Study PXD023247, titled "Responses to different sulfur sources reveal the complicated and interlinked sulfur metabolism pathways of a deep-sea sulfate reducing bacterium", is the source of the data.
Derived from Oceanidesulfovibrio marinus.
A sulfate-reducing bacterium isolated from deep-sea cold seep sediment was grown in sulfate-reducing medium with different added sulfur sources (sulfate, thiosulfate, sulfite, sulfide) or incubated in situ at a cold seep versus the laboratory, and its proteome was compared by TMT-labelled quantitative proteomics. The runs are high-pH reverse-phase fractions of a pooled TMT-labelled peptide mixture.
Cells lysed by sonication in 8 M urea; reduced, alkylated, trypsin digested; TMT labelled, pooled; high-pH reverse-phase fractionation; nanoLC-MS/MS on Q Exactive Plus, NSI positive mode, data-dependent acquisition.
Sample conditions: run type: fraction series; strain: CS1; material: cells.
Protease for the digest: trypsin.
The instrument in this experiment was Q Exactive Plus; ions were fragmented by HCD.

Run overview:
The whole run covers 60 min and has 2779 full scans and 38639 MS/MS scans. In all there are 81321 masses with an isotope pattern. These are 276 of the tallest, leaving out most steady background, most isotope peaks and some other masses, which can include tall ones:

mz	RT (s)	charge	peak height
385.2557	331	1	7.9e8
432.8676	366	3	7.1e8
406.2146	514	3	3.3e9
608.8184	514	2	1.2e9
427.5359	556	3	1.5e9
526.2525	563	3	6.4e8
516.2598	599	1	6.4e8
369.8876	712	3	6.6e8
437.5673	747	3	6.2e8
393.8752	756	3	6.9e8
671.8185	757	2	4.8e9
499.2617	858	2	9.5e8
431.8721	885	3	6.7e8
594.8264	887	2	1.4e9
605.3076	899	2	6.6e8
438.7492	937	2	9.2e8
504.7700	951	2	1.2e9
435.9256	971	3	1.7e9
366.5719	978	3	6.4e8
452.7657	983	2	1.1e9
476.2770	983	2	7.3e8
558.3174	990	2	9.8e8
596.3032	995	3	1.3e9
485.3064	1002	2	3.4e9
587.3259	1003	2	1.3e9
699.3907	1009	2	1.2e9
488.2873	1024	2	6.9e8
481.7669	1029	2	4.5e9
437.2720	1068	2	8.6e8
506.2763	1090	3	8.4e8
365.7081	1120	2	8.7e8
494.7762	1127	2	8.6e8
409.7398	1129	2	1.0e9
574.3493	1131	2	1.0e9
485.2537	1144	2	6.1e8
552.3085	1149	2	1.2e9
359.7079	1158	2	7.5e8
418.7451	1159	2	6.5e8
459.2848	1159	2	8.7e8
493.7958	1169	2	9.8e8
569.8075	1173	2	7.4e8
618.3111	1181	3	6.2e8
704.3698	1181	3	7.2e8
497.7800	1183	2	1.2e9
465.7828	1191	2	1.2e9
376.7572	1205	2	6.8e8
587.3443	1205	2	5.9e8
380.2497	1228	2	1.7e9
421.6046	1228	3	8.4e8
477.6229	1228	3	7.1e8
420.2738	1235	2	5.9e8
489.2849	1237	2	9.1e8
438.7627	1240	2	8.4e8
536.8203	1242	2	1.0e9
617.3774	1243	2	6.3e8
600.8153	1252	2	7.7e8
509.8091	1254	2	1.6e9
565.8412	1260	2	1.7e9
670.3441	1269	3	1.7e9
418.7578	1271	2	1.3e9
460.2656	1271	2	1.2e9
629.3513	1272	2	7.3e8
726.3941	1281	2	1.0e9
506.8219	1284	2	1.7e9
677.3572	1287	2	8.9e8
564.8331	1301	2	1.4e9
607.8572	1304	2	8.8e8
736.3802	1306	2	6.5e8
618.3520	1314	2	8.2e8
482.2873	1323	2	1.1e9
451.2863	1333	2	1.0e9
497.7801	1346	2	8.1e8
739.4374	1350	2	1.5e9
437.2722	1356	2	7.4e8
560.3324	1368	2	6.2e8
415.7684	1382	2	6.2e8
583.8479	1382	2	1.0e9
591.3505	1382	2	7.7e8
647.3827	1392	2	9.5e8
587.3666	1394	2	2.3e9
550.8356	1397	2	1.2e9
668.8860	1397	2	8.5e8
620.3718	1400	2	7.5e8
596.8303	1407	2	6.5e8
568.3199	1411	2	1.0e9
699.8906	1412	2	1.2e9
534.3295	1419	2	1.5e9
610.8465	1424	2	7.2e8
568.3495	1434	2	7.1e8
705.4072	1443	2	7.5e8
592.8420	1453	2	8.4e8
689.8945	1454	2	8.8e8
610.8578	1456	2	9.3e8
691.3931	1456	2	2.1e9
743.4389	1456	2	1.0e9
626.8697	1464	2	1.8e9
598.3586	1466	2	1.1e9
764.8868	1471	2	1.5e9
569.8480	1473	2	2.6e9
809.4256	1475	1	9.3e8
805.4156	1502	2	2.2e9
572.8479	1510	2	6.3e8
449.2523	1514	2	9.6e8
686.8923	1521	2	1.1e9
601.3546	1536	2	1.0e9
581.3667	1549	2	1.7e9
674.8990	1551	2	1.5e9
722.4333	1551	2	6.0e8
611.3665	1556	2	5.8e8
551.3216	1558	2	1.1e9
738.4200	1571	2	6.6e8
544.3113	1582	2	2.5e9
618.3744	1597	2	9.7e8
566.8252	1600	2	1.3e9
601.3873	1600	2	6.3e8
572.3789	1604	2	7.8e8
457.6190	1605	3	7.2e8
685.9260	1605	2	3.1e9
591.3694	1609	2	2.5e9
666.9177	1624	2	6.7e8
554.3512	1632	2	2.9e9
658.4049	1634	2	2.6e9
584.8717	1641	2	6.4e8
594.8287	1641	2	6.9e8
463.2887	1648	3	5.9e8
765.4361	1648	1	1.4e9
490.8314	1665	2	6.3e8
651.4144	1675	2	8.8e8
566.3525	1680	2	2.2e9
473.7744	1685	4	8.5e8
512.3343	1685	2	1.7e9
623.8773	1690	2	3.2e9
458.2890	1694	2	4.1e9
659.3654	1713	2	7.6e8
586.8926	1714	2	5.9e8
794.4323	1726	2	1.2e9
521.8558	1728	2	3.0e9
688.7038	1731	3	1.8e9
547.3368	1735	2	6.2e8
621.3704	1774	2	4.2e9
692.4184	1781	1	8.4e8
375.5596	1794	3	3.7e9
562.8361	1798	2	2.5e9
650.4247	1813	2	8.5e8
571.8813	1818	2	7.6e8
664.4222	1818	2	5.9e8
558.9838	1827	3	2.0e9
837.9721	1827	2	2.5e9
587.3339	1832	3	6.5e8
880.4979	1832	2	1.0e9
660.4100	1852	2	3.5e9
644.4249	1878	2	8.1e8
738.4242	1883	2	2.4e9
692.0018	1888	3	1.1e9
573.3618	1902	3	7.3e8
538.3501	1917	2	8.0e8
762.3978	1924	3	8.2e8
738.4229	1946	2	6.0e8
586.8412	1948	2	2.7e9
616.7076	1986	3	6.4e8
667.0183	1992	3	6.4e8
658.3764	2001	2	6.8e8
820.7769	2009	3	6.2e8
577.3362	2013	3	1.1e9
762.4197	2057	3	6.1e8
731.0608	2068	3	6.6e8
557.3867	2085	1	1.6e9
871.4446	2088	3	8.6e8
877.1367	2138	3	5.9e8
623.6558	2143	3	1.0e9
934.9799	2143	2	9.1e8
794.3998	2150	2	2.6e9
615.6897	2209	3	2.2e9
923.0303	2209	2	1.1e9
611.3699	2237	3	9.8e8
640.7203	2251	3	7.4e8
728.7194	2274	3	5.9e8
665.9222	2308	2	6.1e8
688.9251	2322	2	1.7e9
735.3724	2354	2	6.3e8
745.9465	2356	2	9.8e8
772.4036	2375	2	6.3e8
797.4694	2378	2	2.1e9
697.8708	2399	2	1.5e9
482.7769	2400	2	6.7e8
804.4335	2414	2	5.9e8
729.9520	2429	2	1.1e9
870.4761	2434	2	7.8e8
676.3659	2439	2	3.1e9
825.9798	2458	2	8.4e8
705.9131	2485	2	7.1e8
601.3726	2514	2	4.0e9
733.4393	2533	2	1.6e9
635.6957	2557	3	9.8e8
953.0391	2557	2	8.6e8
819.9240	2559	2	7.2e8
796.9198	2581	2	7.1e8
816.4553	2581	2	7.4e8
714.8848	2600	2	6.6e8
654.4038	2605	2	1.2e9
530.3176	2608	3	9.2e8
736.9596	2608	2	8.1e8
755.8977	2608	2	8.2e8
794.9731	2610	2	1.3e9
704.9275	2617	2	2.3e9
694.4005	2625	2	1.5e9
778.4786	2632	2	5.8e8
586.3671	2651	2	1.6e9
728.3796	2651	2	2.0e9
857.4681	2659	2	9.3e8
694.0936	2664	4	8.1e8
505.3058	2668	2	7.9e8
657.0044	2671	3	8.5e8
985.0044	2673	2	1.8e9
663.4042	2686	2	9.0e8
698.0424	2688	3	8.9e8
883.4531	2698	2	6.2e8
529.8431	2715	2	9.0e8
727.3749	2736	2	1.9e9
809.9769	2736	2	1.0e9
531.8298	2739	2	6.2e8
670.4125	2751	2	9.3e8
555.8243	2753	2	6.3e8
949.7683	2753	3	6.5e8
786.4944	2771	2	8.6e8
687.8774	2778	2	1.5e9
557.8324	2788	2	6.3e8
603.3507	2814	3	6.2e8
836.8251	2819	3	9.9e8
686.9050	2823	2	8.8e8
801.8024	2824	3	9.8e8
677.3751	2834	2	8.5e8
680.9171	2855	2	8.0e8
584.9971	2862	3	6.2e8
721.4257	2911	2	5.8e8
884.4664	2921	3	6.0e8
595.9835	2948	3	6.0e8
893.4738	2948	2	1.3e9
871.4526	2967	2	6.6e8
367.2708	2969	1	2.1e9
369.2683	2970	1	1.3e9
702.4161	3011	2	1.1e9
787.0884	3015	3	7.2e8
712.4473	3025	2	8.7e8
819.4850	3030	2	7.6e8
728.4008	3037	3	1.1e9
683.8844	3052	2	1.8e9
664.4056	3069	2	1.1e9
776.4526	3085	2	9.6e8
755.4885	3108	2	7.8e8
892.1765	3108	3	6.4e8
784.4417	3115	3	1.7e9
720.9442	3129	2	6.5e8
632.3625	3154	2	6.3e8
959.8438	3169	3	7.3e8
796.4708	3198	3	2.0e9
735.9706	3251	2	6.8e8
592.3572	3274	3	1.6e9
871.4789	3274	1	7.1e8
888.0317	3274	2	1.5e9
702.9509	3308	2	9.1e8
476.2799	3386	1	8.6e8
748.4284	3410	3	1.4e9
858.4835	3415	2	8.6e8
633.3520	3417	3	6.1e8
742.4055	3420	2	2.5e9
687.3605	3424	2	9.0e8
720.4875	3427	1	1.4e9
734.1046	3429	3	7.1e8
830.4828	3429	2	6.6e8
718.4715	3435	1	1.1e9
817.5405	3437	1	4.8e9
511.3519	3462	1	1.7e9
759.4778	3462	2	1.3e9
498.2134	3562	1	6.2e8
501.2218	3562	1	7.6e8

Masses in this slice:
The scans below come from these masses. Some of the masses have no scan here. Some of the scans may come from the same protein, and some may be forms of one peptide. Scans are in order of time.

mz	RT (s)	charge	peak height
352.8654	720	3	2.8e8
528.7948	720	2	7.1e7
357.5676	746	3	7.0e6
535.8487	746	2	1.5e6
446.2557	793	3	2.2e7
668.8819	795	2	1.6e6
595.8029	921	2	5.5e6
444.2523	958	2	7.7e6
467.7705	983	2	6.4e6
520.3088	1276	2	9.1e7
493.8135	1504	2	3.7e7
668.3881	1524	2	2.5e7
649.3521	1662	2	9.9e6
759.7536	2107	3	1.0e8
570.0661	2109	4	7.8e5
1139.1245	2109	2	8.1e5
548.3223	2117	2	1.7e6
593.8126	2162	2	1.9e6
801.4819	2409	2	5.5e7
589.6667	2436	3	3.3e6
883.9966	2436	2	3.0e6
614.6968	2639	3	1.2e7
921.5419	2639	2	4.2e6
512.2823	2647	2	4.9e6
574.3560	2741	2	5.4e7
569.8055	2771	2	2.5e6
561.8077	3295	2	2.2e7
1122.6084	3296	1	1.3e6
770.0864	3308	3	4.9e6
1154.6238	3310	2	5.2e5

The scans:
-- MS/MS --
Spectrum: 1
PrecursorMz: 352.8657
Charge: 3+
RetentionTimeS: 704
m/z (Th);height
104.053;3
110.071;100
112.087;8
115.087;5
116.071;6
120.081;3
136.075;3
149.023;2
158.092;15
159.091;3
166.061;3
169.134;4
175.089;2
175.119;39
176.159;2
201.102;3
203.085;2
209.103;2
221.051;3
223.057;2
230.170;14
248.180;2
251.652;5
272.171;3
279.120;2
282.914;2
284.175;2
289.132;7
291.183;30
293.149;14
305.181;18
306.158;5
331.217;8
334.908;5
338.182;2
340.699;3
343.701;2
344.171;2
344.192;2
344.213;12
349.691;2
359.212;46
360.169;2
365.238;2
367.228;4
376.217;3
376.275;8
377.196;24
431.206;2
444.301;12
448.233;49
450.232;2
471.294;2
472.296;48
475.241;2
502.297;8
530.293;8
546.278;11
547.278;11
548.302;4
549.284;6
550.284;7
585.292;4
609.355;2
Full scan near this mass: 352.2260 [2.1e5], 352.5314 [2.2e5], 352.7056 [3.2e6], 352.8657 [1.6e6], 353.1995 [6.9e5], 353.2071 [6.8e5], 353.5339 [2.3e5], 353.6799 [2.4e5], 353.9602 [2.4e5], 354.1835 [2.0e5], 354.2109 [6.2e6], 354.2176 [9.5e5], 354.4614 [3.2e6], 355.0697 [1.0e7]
What each peak is: [(104.053, "imm. M"), (110.071, "imm. H"), (112.087, "imm. R-NH3"), (158.092, "y1-NH3"), (175.089, "internal AM-CO"), (175.119, "y1"), (203.085, "internal AM"), (209.103, "internal HA"), (230.170, "cleaved tag"), (289.132, "y2-NH3"), (293.149, "y5++"), (305.181, "b3++"), (306.158, "y2"), (331.217, "a1"), (340.699, "b4++"), (349.691, "y6++"), (359.212, "b1"), (360.169, "y3-NH3"), (376.217, "b5++"), (377.196, "y3"), (431.206, "y4-NH3"), (444.301, "a2"), (448.233, "y4"), (472.296, "b2"), (585.292, "y5"), (609.355, "b3")]
Possible peptides:
#1 (tmt)-EIHAAMR (99%)
From: Homoserine dehydrogenase (E8L03_09420, A0ABX6NFR6)

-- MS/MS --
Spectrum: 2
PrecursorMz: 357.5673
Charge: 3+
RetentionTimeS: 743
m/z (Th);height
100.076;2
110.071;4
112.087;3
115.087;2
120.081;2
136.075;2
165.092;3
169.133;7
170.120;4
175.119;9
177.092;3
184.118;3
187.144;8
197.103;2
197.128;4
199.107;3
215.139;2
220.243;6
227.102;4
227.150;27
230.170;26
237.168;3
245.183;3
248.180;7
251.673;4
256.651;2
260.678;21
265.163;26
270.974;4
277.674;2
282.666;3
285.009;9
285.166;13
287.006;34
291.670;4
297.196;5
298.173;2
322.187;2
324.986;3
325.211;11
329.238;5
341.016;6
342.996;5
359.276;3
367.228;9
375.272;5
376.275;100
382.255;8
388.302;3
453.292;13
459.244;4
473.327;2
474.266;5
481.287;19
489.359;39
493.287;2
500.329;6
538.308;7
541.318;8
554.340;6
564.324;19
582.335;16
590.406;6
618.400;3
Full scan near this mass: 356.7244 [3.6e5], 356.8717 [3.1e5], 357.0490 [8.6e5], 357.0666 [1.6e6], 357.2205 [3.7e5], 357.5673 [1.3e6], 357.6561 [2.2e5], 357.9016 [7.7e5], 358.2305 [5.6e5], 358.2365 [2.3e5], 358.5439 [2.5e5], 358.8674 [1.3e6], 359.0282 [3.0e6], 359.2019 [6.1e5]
What each peak is: [(112.087, "imm. R-NH3"), (230.170, "cleaved tag"), (245.183, "y2++"), (282.666, "b6-H2O++"), (285.166, "b3"), (291.670, "b6++"), (298.173, "internal PVT"), (376.275, "y1"), (453.292, "a5"), (481.287, "b5"), (489.359, "y2"), (500.329, "y7++"), (554.340, "a6"), (564.324, "b6-H2O"), (582.335, "b6"), (590.406, "y3")]
Possible peptides:
#1 AGRPVTLK(tmt) (95%)
From: Homoserine dehydrogenase (E8L03_09420, A0ABX6NFR6)

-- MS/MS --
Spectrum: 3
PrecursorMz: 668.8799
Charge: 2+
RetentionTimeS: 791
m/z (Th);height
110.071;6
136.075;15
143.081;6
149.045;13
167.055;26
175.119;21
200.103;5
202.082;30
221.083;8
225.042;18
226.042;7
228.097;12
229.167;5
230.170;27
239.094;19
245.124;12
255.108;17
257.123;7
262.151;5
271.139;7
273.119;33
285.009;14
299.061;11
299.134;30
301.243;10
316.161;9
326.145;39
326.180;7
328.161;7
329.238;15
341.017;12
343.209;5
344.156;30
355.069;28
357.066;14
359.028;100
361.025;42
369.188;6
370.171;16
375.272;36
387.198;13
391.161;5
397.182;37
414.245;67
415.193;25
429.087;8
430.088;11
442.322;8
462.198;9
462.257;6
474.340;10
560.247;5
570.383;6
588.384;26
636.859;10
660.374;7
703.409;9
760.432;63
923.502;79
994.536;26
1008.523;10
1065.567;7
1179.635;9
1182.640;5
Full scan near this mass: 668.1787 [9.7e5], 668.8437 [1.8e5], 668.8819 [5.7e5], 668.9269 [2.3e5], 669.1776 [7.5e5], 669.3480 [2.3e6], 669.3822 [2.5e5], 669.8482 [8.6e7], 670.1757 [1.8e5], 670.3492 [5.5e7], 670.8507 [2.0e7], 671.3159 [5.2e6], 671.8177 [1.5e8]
What each peak is: [(110.071, "imm. H"), (175.119, "y1"), (230.170, "cleaved tag"), (301.243, "a1"), (326.180, "y3-NH3"), (329.238, "b1"), (343.209, "y3"), (414.245, "y4"), (442.322, "b2"), (462.257, "b6++"), (570.383, "b3"), (660.374, "precursor-NH3++"), (923.502, "b6"), (994.536, "b7"), (1008.523, "y9")]
Possible peptides:
#1 (tmt)-VLQTHDAPAR (98%)
From: Homoserine dehydrogenase (E8L03_09420, A0ABX6NFR6)

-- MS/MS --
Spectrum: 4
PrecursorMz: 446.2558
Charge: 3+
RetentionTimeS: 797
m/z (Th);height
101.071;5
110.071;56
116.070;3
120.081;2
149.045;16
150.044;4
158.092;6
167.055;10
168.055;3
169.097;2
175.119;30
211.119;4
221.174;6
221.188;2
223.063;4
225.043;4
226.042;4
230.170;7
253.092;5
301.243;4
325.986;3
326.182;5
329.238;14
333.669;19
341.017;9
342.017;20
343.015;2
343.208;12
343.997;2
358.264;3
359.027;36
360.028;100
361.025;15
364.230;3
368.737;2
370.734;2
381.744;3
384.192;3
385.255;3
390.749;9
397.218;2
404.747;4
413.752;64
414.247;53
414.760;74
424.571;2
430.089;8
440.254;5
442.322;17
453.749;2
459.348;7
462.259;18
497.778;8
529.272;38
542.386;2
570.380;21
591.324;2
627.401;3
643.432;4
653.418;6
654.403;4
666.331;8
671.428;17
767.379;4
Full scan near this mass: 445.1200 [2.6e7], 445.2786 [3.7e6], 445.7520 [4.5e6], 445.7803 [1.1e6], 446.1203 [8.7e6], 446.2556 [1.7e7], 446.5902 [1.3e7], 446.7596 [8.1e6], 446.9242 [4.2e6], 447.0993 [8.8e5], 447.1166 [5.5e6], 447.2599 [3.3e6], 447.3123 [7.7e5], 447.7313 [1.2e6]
Same neutral mass as scan 3, in a different charge state and at about the same time. Recurring here: that scan's b1, b2, b3, b6++, y1, y3 and y4.
What each peak is: [(101.071, "imm. Q"), (110.071, "imm. H"), (158.092, "y1-NH3"), (169.097, "internal AP"), (175.119, "y1"), (230.170, "cleaved tag"), (253.092, "internal HD"), (301.243, "a1"), (326.182, "y3-NH3"), (329.238, "b1"), (333.669, "y6++"), (343.208, "y3"), (384.192, "y7++"), (397.218, "y4-NH3"), (404.747, "b5++"), (414.247, "y4"), (440.254, "precursor-H2O+++"), (442.322, "b2"), (453.749, "b6-NH3++"), (462.259, "b6++"), (497.778, "b7++"), (529.272, "y5"), (542.386, "a3"), (570.380, "b3"), (643.432, "a4"), (653.418, "b4-H2O"), (654.403, "b4-NH3"), (666.331, "y6"), (671.428, "b4"), (767.379, "y7")]
Possible peptides:
#1 (tmt)-VLQTHDAPAR (99%)
From: Homoserine dehydrogenase (E8L03_09420, A0ABX6NFR6)

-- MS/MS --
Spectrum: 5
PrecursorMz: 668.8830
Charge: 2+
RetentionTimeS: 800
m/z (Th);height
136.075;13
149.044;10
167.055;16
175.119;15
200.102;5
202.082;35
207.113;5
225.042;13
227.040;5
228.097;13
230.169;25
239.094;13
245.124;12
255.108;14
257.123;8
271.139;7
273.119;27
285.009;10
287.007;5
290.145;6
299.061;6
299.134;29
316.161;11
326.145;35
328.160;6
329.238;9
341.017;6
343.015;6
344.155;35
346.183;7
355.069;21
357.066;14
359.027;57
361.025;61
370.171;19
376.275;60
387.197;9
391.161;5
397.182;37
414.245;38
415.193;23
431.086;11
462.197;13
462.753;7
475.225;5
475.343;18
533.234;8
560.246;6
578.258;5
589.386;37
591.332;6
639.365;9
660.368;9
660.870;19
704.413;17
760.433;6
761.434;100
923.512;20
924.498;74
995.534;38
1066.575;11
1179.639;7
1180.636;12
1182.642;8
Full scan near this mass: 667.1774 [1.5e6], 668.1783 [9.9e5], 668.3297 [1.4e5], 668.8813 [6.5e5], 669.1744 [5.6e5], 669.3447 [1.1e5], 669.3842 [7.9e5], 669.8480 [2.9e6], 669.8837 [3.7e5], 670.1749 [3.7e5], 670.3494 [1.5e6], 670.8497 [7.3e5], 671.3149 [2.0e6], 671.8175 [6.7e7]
What each peak is: none
Possible peptides: unassigned

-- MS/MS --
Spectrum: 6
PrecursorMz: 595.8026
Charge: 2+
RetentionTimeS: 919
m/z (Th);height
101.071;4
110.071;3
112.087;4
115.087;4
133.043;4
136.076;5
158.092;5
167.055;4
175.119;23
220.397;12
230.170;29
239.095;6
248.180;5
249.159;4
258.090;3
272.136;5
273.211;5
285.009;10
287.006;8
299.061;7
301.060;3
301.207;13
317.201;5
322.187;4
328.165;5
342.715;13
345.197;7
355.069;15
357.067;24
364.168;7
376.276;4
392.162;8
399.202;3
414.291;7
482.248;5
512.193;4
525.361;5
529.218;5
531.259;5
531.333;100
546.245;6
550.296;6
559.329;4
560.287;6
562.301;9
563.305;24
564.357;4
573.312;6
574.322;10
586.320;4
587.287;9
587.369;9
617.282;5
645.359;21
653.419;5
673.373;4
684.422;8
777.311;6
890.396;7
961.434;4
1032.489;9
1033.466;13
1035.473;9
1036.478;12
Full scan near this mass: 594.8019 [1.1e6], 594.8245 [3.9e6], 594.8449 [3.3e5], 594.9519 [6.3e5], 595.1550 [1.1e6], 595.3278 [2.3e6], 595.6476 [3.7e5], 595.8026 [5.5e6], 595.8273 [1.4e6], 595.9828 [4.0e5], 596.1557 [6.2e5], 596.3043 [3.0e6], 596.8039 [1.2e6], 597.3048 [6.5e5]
What each peak is: [(112.087, "imm. R-NH3"), (133.043, "imm. C(cam)"), (158.092, "y1-NH3"), (175.119, "y1"), (230.170, "cleaved tag"), (272.136, "y2-NH3"), (273.211, "a1"), (301.207, "b1"), (414.291, "b2"), (529.218, "y4-NH3"), (546.245, "y4"), (574.322, "b3"), (587.287, "precursor-NH3++"), (617.282, "y5"), (645.359, "b4"), (777.311, "y6"), (890.396, "y7")]
Possible peptides:
#1 (tmt)-ALC(cam)APC(cam)NR (99%)
From: GntR family transcriptional regulator (DQK91_08835, A0A6P1ZLN7)

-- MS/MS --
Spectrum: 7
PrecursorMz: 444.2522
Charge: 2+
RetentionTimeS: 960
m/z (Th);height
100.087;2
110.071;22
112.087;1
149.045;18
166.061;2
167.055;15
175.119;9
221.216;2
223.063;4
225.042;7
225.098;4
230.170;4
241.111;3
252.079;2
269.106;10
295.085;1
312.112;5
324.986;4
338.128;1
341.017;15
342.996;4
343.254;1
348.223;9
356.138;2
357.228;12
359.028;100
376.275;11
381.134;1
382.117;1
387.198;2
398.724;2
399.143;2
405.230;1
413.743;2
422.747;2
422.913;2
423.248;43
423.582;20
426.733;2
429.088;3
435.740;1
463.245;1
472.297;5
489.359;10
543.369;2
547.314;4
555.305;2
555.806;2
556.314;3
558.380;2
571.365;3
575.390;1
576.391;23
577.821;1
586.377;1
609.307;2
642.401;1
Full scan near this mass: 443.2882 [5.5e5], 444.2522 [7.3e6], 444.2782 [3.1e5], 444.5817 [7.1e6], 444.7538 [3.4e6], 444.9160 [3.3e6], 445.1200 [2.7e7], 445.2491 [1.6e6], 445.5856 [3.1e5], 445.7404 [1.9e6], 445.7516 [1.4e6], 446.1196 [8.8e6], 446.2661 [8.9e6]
What each peak is: none
Possible peptides: no reliable match

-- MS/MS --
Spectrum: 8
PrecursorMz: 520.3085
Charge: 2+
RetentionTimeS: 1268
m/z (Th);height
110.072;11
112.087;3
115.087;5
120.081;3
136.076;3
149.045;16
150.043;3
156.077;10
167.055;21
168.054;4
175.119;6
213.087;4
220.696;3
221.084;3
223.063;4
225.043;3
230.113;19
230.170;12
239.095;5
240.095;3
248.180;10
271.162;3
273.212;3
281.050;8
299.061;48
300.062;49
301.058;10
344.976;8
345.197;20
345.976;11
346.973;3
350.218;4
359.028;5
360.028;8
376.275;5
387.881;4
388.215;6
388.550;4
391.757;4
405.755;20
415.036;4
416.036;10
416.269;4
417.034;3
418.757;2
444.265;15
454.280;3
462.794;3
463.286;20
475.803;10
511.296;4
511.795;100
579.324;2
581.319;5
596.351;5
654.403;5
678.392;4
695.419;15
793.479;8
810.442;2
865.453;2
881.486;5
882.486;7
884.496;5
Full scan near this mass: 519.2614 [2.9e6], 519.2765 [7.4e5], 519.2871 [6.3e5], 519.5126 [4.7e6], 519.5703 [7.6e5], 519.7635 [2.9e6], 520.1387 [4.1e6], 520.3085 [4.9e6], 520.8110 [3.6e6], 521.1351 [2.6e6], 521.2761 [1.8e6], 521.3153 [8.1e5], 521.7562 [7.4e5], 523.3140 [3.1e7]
What each peak is: [(112.087, "imm. R-NH3"), (213.087, "y2-NH3"), (230.113, "y2"), (230.170, "cleaved tag"), (345.197, "b1"), (405.755, "b5++"), (416.269, "a2"), (444.265, "b2"), (454.280, "b6++"), (511.795, "precursor-NH3++"), (579.324, "y5-NH3"), (596.351, "y5"), (654.403, "b4"), (678.392, "y6-NH3"), (695.419, "y6"), (793.479, "b5-NH3")]
Possible peptides:
#1 (tmt)-DVPLRPN (95%)
From: PilT/PilU family type 4a pilus ATPase (DQK91_14980, A0A6P1ZDQ2)

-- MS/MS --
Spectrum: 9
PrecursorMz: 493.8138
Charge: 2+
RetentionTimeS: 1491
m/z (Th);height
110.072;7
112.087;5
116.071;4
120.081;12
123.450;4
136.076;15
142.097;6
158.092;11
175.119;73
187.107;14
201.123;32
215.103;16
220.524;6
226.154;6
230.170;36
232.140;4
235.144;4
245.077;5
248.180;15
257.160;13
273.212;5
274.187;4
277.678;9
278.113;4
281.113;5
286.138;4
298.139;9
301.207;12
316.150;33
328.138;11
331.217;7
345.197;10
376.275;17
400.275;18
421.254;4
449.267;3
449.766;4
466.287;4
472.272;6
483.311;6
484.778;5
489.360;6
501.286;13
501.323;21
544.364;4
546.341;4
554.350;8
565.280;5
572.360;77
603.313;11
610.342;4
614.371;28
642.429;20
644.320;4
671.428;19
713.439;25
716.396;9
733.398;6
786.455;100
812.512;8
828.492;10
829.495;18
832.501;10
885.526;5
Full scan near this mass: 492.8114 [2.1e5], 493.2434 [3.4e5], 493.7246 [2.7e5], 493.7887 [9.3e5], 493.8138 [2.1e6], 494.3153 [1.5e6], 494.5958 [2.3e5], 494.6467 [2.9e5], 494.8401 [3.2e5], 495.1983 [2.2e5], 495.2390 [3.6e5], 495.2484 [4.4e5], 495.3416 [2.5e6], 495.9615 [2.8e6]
What each peak is: [(112.087, "imm. R-NH3"), (158.092, "y1-NH3"), (175.119, "y1"), (230.170, "cleaved tag"), (257.160, "y2-NH3"), (274.187, "y2"), (614.371, "b4"), (713.439, "b5"), (812.512, "b6")]
Possible peptides:
#1 (tmt)-VLGDVVR (35%)
#2 (tmt)-GDLVVVR (20%)

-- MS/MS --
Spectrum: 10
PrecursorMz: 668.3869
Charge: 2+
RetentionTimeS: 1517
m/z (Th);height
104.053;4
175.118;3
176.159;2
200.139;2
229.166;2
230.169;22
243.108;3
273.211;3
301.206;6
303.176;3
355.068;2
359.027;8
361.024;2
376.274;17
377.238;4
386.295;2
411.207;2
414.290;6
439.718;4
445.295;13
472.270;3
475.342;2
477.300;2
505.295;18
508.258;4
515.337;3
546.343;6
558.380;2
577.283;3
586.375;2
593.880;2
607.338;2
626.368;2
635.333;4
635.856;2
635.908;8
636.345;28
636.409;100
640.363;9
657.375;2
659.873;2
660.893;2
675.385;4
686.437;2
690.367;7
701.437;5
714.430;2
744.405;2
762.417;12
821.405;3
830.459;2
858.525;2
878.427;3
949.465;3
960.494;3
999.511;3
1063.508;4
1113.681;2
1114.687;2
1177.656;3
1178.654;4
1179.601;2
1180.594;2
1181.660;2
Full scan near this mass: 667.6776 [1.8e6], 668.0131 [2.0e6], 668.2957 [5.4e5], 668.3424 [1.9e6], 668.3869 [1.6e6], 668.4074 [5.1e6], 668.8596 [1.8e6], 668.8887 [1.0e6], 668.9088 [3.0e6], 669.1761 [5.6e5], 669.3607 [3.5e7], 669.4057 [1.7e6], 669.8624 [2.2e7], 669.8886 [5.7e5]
What each peak is: [(230.169, "cleaved tag"), (376.274, "y1"), (472.270, "b3"), (586.375, "y3-H2O"), (607.338, "a4"), (635.333, "b4"), (659.873, "precursor-NH3++"), (701.437, "y4"), (960.494, "b7")]
Possible peptides:
#1 (tmt)-GANYPLDK(tmt) (30%)
From: Homoserine dehydrogenase (E8L03_09420, A0ABX6NFR6), if the peptide is right

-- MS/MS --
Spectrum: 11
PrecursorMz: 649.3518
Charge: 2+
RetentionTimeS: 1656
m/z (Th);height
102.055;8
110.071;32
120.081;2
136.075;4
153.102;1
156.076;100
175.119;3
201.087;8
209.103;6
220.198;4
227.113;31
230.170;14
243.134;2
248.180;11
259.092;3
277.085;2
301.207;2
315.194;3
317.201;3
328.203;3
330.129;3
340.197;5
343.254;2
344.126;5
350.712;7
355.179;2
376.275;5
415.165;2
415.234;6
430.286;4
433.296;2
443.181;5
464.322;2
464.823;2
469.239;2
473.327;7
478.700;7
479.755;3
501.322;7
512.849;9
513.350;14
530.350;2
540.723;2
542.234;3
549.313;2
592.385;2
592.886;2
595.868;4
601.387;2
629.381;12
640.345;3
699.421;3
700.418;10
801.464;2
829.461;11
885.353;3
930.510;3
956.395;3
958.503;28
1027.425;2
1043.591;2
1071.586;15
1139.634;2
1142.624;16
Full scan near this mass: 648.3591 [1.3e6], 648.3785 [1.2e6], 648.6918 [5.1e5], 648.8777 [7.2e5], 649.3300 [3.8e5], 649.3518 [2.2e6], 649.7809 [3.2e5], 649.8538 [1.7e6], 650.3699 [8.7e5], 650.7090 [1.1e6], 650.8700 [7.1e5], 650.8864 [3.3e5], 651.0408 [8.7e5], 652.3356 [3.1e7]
What each peak is: [(102.055, "imm. E"), (110.071, "imm. H"), (156.076, "y1"), (201.087, "internal AE"), (209.103, "y2-H2O"), (227.113, "y2"), (230.170, "cleaved tag"), (243.134, "internal EL"), (259.092, "internal EE"), (317.201, "b1"), (330.129, "internal AEE"), (340.197, "y3"), (430.286, "b2"), (469.239, "y4"), (473.327, "a3"), (501.322, "b3"), (601.387, "a4"), (629.381, "b4"), (640.345, "precursor-H2O++"), (700.418, "b5"), (801.464, "a6"), (829.461, "b6"), (930.510, "a7"), (958.503, "b7"), (1043.591, "a8"), (1071.586, "b8"), (1142.624, "b9")]
Possible peptides:
#1 (tmt)-SLAQAEELAH (99%)
From: STAS domain-containing protein (DQK91_02215, A0A6P1ZLS5)

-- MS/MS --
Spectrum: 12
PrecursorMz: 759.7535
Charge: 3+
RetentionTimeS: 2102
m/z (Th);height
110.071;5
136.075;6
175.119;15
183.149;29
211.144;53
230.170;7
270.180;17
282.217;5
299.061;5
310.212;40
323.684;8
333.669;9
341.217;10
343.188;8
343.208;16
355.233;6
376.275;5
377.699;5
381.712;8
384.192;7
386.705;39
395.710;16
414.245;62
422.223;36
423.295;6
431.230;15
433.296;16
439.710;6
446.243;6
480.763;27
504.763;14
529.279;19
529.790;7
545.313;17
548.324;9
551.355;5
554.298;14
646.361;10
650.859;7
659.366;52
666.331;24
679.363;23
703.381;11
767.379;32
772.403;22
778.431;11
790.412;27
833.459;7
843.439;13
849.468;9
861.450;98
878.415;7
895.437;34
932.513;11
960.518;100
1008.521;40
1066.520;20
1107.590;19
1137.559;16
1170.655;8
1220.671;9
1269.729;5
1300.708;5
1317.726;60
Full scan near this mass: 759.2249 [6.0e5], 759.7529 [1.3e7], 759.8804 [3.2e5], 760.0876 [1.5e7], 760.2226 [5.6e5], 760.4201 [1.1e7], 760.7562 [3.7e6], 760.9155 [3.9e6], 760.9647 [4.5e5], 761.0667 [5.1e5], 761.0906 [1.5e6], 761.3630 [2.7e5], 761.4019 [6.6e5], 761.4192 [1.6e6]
Relative to scan 4, this peptide measures about 940.49 Da heavier. Recurring here: that scan's y1, y3, y4, y6, y6++, y7 and y7++. Moved by the same mass: that scan's b1 to 1269.729 (b11 here).
What each peak is: [(110.071, "imm. H"), (175.119, "y1"), (183.149, "internal PL-CO"), (211.144, "internal PL"), (230.170, "cleaved tag"), (310.212, "internal VPL"), (333.669, "y6++"), (341.217, "internal VLQ"), (343.208, "y3"), (384.192, "y7++"), (414.245, "y4"), (423.295, "internal PLVL"), (439.710, "y8-NH3++"), (446.243, "b2"), (504.763, "y9++"), (545.313, "b3"), (551.355, "internal PLVLQ"), (554.298, "y10++"), (646.361, "b4"), (650.859, "y12-NH3++"), (659.366, "y12++"), (666.331, "y6"), (703.381, "b5"), (767.379, "y7"), (772.403, "b6-H2O"), (790.412, "b6"), (833.459, "a7"), (843.439, "b7-H2O"), (861.450, "b7"), (878.415, "y8-NH3"), (895.437, "y8"), (960.518, "b8"), (1008.521, "y9"), (1107.590, "y10"), (1170.655, "b10"), (1220.671, "y11"), (1269.729, "b11"), (1300.708, "y12-NH3"), (1317.726, "y12")]
Possible peptides:
#1 (tmt)-SEVTGSAVPLVLQTHDAPAR (99%)
From: Homoserine dehydrogenase (E8L03_09420, A0ABX6NFR6)

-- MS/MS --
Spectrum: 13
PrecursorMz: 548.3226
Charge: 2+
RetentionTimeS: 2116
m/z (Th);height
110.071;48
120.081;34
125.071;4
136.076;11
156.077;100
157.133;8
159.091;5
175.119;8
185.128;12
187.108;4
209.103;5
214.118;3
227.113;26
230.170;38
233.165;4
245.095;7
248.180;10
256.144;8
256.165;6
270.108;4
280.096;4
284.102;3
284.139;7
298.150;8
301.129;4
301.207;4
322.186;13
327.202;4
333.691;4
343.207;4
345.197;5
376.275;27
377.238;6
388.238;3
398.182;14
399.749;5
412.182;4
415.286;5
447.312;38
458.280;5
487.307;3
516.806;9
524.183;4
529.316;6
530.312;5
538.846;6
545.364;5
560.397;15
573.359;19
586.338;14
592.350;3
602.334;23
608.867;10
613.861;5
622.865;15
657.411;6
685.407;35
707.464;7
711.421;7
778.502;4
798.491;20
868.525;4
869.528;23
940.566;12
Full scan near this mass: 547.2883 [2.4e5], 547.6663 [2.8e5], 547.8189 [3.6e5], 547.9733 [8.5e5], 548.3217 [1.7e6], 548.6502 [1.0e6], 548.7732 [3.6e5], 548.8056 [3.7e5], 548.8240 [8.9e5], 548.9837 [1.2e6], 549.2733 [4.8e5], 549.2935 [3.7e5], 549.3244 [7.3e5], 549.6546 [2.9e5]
What each peak is: [(110.071, "imm. H"), (156.077, "y1"), (209.103, "y2-H2O"), (227.113, "y2"), (230.170, "cleaved tag"), (256.165, "internal LAA"), (298.150, "y3"), (345.197, "b1"), (458.280, "b2"), (529.316, "b3"), (586.338, "b4"), (657.411, "a5"), (685.407, "b5"), (798.491, "b6"), (869.528, "b7"), (940.566, "b8")]
Possible peptides:
#1 (tmt)-DIAGVLAAH (99%)
From: Homoserine dehydrogenase (E8L03_09420, A0ABX6NFR6)

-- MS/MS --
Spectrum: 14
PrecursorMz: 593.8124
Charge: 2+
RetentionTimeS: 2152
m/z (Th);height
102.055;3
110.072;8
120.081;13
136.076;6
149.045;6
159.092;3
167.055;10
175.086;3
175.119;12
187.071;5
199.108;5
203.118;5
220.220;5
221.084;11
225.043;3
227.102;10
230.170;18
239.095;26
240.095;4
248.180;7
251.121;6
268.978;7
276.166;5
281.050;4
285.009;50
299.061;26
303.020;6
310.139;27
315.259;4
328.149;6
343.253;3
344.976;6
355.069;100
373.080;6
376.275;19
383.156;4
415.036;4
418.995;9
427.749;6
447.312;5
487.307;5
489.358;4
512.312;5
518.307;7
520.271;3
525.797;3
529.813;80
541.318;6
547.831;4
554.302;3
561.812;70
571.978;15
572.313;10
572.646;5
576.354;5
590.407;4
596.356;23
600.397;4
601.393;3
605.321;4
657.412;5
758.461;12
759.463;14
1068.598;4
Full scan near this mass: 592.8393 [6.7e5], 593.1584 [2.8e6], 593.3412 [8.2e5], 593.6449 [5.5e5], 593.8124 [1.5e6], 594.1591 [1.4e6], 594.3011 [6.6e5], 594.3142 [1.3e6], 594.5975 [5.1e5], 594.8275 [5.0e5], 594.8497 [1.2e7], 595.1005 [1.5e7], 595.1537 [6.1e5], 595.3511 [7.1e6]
What each peak is: [(120.081, "imm. F"), (175.119, "y1"), (230.170, "cleaved tag"), (315.259, "a1"), (343.253, "b1"), (518.307, "y4-CH4SO"), (541.318, "b3-CH4SO"), (561.812, "precursor-CH4SO++"), (605.321, "b3")]
Possible peptides:
#1 (tmt)-LM(ox)DFIM(ox)R (90%)
From: HyaD/HybD family hydrogenase maturation endopeptidase (hybD, A0A6P1ZK69)

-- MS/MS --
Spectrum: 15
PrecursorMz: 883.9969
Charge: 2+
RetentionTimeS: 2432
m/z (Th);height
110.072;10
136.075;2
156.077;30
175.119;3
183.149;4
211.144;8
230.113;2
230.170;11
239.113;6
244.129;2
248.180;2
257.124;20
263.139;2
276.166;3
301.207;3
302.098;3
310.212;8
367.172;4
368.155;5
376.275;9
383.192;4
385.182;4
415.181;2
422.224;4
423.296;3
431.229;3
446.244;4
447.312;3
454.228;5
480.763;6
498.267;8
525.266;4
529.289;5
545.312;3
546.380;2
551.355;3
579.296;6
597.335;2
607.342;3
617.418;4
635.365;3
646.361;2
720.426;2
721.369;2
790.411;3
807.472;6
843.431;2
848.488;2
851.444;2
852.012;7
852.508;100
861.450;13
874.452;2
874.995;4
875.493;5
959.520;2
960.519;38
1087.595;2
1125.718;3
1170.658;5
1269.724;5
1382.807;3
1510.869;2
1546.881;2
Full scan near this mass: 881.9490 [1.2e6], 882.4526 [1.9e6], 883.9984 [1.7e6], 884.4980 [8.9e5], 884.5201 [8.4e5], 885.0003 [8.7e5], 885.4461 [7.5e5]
Relative to scan 12, this peptide measures about 510.26 Da lighter. The peaks in common include scan 12's b2, b3, b4, b6, b7, b8, b10 and b11. Shifted by that mass: that scan's y6 to 156.077 (y1 here), y7 to 257.124 (y2 here), y8 to 385.182 (y3 here), y9 to 498.267 (y4 here), y10 to 597.335 (y5 here).
What each peak is: [(110.072, "imm. H"), (156.077, "y1"), (183.149, "internal PL-CO"), (211.144, "internal PL"), (230.113, "internal QT"), (230.170, "cleaved tag"), (239.113, "y2-H2O"), (257.124, "y2"), (310.212, "internal VPL"), (367.172, "y3-H2O"), (368.155, "y3-NH3"), (385.182, "y3"), (423.296, "internal PLVL"), (446.244, "b2"), (498.267, "y4"), (545.312, "b3"), (551.355, "internal PLVLQ"), (597.335, "y5"), (646.361, "b4"), (790.411, "b6"), (807.472, "y7"), (861.450, "b7"), (874.995, "precursor-H2O++"), (875.493, "precursor-H2O++ 13C"), (960.519, "b8"), (1170.658, "b10"), (1269.724, "b11"), (1382.807, "b12"), (1510.869, "b13")]
Possible peptides:
#1 (tmt)-SEVTGSAVPLVLQTH (99%)
From: Homoserine dehydrogenase (E8L03_09420, A0ABX6NFR6)

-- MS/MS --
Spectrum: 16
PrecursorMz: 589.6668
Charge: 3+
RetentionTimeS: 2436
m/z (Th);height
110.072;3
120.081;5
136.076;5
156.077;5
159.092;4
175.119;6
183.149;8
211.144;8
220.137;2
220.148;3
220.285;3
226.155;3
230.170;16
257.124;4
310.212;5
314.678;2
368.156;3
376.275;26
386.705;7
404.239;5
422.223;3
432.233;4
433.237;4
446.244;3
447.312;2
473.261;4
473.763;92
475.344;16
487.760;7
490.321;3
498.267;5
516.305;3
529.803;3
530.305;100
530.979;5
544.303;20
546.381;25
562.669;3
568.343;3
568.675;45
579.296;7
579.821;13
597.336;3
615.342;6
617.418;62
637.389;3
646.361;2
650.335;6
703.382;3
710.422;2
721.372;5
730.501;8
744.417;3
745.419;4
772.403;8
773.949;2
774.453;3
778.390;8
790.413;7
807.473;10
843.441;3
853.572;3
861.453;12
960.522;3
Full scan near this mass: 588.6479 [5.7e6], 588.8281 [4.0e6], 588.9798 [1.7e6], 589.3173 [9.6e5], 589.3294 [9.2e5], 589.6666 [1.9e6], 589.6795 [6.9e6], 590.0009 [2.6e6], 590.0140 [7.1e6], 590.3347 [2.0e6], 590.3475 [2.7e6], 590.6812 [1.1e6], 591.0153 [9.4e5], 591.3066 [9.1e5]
The same neutral mass as scan 15, at another charge and at about the same time. Shared peaks include scan 15's b6, b7, b8, y1, y2, y4, y5 and y7.
What each peak is: [(110.072, "imm. H"), (156.077, "y1"), (230.170, "cleaved tag"), (257.124, "y2"), (368.156, "y3-NH3"), (404.239, "y7++"), (446.244, "b2"), (498.267, "y4"), (597.336, "y5"), (646.361, "b4"), (703.382, "b5"), (710.422, "y6"), (772.403, "b6-H2O"), (790.413, "b6"), (807.473, "y7"), (843.441, "b7-H2O"), (861.453, "b7"), (960.522, "b8")]
Possible peptides:
#1 (tmt)-SEVTGSAVPLVLQTH (90%)
From: Homoserine dehydrogenase (E8L03_09420, A0ABX6NFR6)

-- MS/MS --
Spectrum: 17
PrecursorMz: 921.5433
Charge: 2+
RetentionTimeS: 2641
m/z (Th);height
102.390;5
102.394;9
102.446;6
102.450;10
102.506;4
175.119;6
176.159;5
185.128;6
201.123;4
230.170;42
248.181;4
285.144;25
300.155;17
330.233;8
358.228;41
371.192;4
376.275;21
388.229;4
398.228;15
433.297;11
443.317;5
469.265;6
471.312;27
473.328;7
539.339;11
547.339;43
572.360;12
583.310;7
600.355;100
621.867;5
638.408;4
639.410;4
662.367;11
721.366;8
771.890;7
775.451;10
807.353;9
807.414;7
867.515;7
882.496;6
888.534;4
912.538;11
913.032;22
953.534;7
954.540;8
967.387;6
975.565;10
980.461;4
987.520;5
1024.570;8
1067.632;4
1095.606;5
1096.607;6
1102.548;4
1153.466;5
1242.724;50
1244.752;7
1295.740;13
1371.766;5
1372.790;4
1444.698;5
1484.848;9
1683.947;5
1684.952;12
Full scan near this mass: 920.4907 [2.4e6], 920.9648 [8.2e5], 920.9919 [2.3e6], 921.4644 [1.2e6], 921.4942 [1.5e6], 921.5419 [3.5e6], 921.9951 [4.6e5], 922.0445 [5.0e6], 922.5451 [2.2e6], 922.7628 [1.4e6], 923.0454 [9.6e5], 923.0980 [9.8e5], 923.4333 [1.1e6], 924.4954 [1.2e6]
What each peak is: [(201.123, "internal LS"), (230.170, "cleaved tag"), (330.233, "a1"), (358.228, "b1"), (376.275, "y1"), (433.297, "y2"), (443.317, "a2"), (471.312, "b2"), (547.339, "y3"), (572.360, "a3"), (600.355, "b3"), (621.867, "y10++"), (662.367, "y4"), (775.451, "y5"), (867.515, "b6"), (888.534, "y6"), (912.538, "precursor-H2O++"), (913.032, "precursor-NH3++"), (954.540, "b7"), (975.565, "y7"), (1067.632, "b8"), (1242.724, "y10"), (1295.740, "b10"), (1371.766, "y11"), (1484.848, "y12")]
Possible peptides:
#1 (tmt)-QLEPGLSIIDNGK(tmt) (99%)
From: DUF91 domain-containing protein (DQK91_15090, A0A6P1ZDR4)

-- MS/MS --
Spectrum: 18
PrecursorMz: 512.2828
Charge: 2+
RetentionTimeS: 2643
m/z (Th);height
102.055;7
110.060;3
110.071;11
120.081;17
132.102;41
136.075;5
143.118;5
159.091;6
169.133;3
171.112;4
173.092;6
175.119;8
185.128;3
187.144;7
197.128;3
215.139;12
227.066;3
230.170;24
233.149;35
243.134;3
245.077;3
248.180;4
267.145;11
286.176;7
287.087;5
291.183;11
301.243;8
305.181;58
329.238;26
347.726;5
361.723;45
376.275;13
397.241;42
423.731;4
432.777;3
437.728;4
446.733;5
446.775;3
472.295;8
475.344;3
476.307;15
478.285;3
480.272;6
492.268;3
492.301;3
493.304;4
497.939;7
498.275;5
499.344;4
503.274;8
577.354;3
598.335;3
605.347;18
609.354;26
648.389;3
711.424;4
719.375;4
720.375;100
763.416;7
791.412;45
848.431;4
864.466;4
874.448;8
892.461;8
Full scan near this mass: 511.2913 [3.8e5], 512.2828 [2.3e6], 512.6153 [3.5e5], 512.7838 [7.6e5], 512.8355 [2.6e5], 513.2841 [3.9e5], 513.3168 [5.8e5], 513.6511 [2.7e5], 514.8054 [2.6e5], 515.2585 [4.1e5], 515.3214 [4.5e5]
What each peak is: [(102.055, "imm. E"), (120.081, "imm. F"), (132.102, "y1"), (173.092, "internal AT"), (215.139, "y2-H2O"), (227.066, "internal ED-H2O"), (230.170, "cleaved tag"), (233.149, "y2"), (245.077, "internal ED"), (286.176, "y3-H2O"), (301.243, "a1"), (329.238, "b1"), (476.307, "b2"), (503.274, "precursor-H2O++"), (577.354, "a3"), (605.347, "b3"), (720.375, "b4"), (763.416, "a5"), (791.412, "b5"), (864.466, "a6"), (874.448, "b6-H2O"), (892.461, "b6")]
Possible peptides:
#1 (tmt)-VFEDATL (99%)
From: DUF91 domain-containing protein (DQK91_15090, A0A6P1ZDR4)

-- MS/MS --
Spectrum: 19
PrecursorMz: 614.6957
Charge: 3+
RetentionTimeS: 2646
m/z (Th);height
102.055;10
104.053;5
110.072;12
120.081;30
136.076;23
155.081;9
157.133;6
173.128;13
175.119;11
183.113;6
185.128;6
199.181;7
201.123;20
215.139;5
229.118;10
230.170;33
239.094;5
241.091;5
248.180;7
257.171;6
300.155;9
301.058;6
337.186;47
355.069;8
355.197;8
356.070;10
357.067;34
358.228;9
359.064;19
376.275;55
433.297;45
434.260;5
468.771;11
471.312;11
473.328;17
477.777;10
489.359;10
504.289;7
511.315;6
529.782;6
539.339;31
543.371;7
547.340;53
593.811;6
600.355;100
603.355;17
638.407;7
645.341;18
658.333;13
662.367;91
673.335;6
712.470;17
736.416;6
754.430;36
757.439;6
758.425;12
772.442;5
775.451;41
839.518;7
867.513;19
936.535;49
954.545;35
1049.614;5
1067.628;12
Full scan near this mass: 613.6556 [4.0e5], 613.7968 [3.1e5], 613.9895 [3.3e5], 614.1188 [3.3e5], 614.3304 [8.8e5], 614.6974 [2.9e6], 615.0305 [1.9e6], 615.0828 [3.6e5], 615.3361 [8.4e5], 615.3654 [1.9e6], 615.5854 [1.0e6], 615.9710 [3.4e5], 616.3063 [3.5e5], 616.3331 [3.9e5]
The same neutral mass as scan 17, in a different charge state and at about the same time. The peaks in common include scan 17's b6, b7, b8, y1, y2, y3, y4 and y5.
What each peak is: [(102.055, "imm. E"), (155.081, "internal PG"), (173.128, "internal LS-CO"), (183.113, "internal LS-H2O"), (201.123, "internal LS"), (229.118, "internal ID"), (230.170, "cleaved tag"), (355.197, "internal PGLS"), (358.228, "b1"), (376.275, "y1"), (433.297, "y2"), (471.312, "b2"), (547.340, "y3"), (600.355, "b3"), (645.341, "y4-NH3"), (662.367, "y4"), (736.416, "b5-H2O"), (754.430, "b5"), (757.439, "y5-H2O"), (758.425, "y5-NH3"), (775.451, "y5"), (839.518, "a6"), (867.513, "b6"), (936.535, "b7-H2O"), (954.545, "b7"), (1049.614, "b8-H2O"), (1067.628, "b8")]
Possible peptides:
#1 (tmt)-QLEPGLSIIDNGK(tmt) (99%)
From: DUF91 domain-containing protein (DQK91_15090, A0A6P1ZDR4)

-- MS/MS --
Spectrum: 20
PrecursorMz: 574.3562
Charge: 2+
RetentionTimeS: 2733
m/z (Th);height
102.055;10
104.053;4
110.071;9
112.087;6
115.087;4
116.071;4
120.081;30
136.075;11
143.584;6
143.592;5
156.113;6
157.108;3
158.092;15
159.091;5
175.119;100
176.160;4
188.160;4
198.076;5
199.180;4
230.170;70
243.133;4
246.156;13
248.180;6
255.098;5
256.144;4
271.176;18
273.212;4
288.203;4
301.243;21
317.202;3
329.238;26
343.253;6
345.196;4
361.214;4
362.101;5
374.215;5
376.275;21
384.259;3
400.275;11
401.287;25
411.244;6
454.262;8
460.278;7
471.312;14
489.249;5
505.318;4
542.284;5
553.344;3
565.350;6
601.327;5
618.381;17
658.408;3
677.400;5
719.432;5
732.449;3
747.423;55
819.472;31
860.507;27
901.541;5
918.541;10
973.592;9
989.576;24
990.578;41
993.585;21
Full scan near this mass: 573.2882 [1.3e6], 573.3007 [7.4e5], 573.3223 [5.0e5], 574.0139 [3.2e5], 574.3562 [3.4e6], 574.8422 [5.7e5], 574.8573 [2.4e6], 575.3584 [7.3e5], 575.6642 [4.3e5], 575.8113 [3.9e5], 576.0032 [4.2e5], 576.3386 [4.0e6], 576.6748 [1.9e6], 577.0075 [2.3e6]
What each peak is: [(102.055, "imm. E"), (112.087, "imm. R-NH3"), (120.081, "imm. F"), (157.108, "y1-H2O"), (158.092, "y1-NH3"), (175.119, "y1"), (230.170, "cleaved tag"), (243.133, "internal EI"), (271.176, "y2-NH3"), (288.203, "y2"), (301.243, "a1"), (329.238, "b1"), (384.259, "y3-NH3"), (400.275, "b2"), (401.287, "y3"), (471.312, "b3"), (565.350, "precursor-H2O++"), (618.381, "b4"), (677.400, "y5"), (719.432, "a5"), (747.423, "b5"), (819.472, "y7"), (860.507, "b6"), (973.592, "b7")]
Possible peptides:
#1 (tmt)-VAAFEILR (99%)
From: PilT/PilU family type 4a pilus ATPase (DQK91_14980, A0A6P1ZDQ2)

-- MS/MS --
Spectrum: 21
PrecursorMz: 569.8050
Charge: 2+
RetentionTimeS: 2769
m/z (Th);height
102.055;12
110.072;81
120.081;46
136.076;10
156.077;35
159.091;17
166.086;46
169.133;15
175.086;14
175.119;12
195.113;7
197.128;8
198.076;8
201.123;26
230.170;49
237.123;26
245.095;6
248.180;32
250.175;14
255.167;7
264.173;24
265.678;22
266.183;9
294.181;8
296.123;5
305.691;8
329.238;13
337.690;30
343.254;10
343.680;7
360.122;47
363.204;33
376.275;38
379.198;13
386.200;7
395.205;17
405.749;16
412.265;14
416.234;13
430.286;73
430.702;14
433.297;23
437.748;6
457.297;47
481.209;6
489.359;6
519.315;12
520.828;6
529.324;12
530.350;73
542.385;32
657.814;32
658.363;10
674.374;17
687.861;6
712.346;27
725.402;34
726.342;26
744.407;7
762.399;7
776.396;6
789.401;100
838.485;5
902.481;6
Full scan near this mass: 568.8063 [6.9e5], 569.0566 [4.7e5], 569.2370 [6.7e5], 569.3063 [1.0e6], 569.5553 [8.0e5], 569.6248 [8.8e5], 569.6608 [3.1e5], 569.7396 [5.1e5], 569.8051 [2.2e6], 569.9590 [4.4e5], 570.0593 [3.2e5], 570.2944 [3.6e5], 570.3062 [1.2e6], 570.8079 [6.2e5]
What each peak is: [(120.081, "imm. F"), (166.086, "y1"), (230.170, "cleaved tag"), (237.123, "y2"), (329.238, "b1"), (360.122, "internal PM(ox)D"), (430.286, "b2"), (674.374, "b4"), (725.402, "b5-CH4SO"), (789.401, "b5"), (838.485, "b6-CH4SO"), (902.481, "b6")]
Possible peptides:
#1 (tmt)-VTPM(ox)DIAF (99%)
From: Homoserine dehydrogenase (E8L03_09420, A0ABX6NFR6)

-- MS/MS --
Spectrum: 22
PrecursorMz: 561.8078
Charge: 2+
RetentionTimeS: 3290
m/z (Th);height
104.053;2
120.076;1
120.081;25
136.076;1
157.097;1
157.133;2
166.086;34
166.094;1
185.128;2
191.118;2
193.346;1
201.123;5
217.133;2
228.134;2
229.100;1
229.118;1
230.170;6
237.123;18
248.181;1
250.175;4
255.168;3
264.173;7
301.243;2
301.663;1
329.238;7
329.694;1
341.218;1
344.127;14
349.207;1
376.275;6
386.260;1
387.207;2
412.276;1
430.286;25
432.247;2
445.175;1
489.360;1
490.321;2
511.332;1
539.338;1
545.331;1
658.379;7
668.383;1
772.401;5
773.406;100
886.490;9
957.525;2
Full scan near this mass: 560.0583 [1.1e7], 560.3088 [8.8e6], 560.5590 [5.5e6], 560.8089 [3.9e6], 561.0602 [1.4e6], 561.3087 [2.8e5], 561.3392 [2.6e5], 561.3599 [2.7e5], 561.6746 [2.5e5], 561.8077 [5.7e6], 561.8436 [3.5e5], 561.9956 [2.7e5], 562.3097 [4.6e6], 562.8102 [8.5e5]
Relative to scan 21, this peptide measures about 15.99 Da lighter. Recurring here: scan 21's b1, b2, y1 and y2. Moved by the same mass: scan 21's b4 to 658.379, b5 to 773.406, b6 to 886.490.
What each peak is: [(104.053, "imm. M"), (120.081, "imm. F"), (157.133, "internal IA-CO"), (166.086, "y1"), (185.128, "internal IA"), (201.123, "internal DI-CO"), (229.100, "internal PM"), (229.118, "internal DI"), (230.170, "cleaved tag"), (237.123, "y2"), (301.243, "a1"), (329.238, "b1"), (344.127, "internal PMD"), (412.276, "b2-H2O"), (430.286, "b2"), (445.175, "internal TPMD"), (658.379, "b4"), (773.406, "b5"), (886.490, "b6"), (957.525, "b7")]
Possible peptides:
#1 (tmt)-VTPMDIAF (99%)
From: Homoserine dehydrogenase (E8L03_09420, A0ABX6NFR6)

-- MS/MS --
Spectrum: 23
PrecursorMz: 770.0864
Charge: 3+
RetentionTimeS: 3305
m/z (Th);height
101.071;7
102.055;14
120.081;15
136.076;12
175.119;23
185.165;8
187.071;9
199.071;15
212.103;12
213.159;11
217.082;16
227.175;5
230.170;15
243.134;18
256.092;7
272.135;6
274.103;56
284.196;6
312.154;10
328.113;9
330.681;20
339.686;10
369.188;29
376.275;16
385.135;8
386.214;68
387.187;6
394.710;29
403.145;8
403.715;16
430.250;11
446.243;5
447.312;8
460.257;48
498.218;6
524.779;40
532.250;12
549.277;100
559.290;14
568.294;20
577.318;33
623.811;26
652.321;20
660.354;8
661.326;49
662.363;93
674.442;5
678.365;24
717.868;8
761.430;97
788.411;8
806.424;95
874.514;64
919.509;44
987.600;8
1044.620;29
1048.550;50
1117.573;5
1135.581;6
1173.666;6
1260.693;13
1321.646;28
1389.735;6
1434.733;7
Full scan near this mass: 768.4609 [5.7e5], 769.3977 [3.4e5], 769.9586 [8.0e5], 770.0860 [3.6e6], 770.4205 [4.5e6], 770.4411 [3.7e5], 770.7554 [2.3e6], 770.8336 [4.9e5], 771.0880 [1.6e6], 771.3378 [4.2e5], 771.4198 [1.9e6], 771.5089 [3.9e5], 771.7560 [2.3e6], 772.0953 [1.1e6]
What each peak is: [(101.071, "imm. Q"), (102.055, "imm. E"), (120.081, "imm. F"), (136.076, "imm. Y"), (175.119, "y1"), (185.165, "internal LV-CO"), (187.071, "internal EG"), (199.071, "internal ES-H2O"), (212.103, "internal PN"), (213.159, "internal LV"), (217.082, "internal ES"), (227.175, "internal LL"), (230.170, "cleaved tag"), (243.134, "internal LE"), (256.092, "internal SEG-H2O"), (272.135, "y2-NH3"), (274.103, "internal SEG"), (284.196, "internal GLL"), (369.188, "y3-NH3"), (386.214, "y3"), (387.187, "internal SEGL"), (403.145, "internal ESEG"), (430.250, "b2"), (532.250, "y4-NH3"), (549.277, "y4"), (577.318, "b3"), (660.354, "b4-H2O"), (662.363, "y5"), (678.365, "b4"), (761.430, "y6"), (788.411, "b5-H2O"), (806.424, "b5"), (874.514, "y7"), (919.509, "b6"), (987.600, "y8"), (1044.620, "y9"), (1048.550, "b7"), (1117.573, "b8-H2O"), (1135.581, "b8"), (1173.666, "y10"), (1260.693, "y11"), (1321.646, "b10"), (1389.735, "y12"), (1434.733, "b11")]
Possible peptides:
#1 (tmt)-EAFTQLESEGLLVIYPNR (99%)
From: GntR family transcriptional regulator (DQK91_08835, A0A6P1ZLN7)

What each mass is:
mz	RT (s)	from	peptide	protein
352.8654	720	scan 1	(tmt)-EIHAAMR	Homoserine dehydrogenase (A0ABX6NFR6)
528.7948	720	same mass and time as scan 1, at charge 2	(tmt)-EIHAAMR	Homoserine dehydrogenase (A0ABX6NFR6)
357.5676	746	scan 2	AGRPVTLK(tmt)	Homoserine dehydrogenase (A0ABX6NFR6)
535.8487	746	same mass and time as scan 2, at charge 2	AGRPVTLK(tmt)	Homoserine dehydrogenase (A0ABX6NFR6)
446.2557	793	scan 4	(tmt)-VLQTHDAPAR	Homoserine dehydrogenase (A0ABX6NFR6)
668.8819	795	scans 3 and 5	(tmt)-VLQTHDAPAR	Homoserine dehydrogenase (A0ABX6NFR6)
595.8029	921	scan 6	(tmt)-ALC(cam)APC(cam)NR	GntR family transcriptional regulator (A0A6P1ZLN7)
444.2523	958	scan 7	unlabelled	-
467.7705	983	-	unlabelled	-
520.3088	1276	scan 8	(tmt)-DVPLRPN	PilT/PilU family type 4a pilus ATPase (A0A6P1ZDQ2)
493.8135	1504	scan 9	(tmt)-VLGDVVR (only a guess)	-
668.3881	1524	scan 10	(tmt)-GANYPLDK(tmt) (only a guess)	Homoserine dehydrogenase (A0ABX6NFR6), if the peptide is right
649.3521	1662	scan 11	(tmt)-SLAQAEELAH	STAS domain-containing protein (A0A6P1ZLS5)
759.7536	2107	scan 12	(tmt)-SEVTGSAVPLVLQTHDAPAR	Homoserine dehydrogenase (A0ABX6NFR6)
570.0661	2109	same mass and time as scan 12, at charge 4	(tmt)-SEVTGSAVPLVLQTHDAPAR	Homoserine dehydrogenase (A0ABX6NFR6)
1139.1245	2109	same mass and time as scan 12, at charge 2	(tmt)-SEVTGSAVPLVLQTHDAPAR	Homoserine dehydrogenase (A0ABX6NFR6)
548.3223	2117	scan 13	(tmt)-DIAGVLAAH	Homoserine dehydrogenase (A0ABX6NFR6)
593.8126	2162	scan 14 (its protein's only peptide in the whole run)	(tmt)-LM(ox)DFIM(ox)R	hybD (rests on one peptide)
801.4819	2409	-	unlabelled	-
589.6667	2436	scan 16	(tmt)-SEVTGSAVPLVLQTH	Homoserine dehydrogenase (A0ABX6NFR6)
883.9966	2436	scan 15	(tmt)-SEVTGSAVPLVLQTH	Homoserine dehydrogenase (A0ABX6NFR6)
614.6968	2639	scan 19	(tmt)-QLEPGLSIIDNGK(tmt)	DUF91 domain-containing protein (A0A6P1ZDR4)
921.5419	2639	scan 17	(tmt)-QLEPGLSIIDNGK(tmt)	DUF91 domain-containing protein (A0A6P1ZDR4)
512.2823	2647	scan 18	(tmt)-VFEDATL	DUF91 domain-containing protein (A0A6P1ZDR4)
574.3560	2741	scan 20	(tmt)-VAAFEILR	PilT/PilU family type 4a pilus ATPase (A0A6P1ZDQ2)
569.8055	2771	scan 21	(tmt)-VTPM(ox)DIAF	Homoserine dehydrogenase (A0ABX6NFR6)
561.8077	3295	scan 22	(tmt)-VTPMDIAF	Homoserine dehydrogenase (A0ABX6NFR6)
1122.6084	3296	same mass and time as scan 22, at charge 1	(tmt)-VTPMDIAF	Homoserine dehydrogenase (A0ABX6NFR6)
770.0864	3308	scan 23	(tmt)-EAFTQLESEGLLVIYPNR	GntR family transcriptional regulator (A0A6P1ZLN7)
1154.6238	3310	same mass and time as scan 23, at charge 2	(tmt)-EAFTQLESEGLLVIYPNR	GntR family transcriptional regulator (A0A6P1ZLN7)

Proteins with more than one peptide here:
- Scans 1, 2, 3, 4, 12, 13, 15, 16, 21 and 22: 7 peptides of Homoserine dehydrogenase (E8L03_09420, A0ABX6NFR6). These scans cover residues 68-75, 265-272, 397-405 and 418-444 of its 462 residues. Scan 10 may belong here too.
- Scans 6 and 23: 2 peptides of GntR family transcriptional regulator (DQK91_08835, A0A6P1ZLN7). These scans cover residues 53-70 and 136-143 of its 232 residues.
- Scans 8 and 20: 2 peptides of PilT/PilU family type 4a pilus ATPase (DQK91_14980, A0A6P1ZDQ2). These scans cover residues 41-47 and 288-295 of its 389 residues.
- Scans 17, 18 and 19: 2 peptides of DUF91 domain-containing protein (DQK91_15090, A0A6P1ZDR4). These scans cover residues 81-93 and 179-185 of its 185 residues.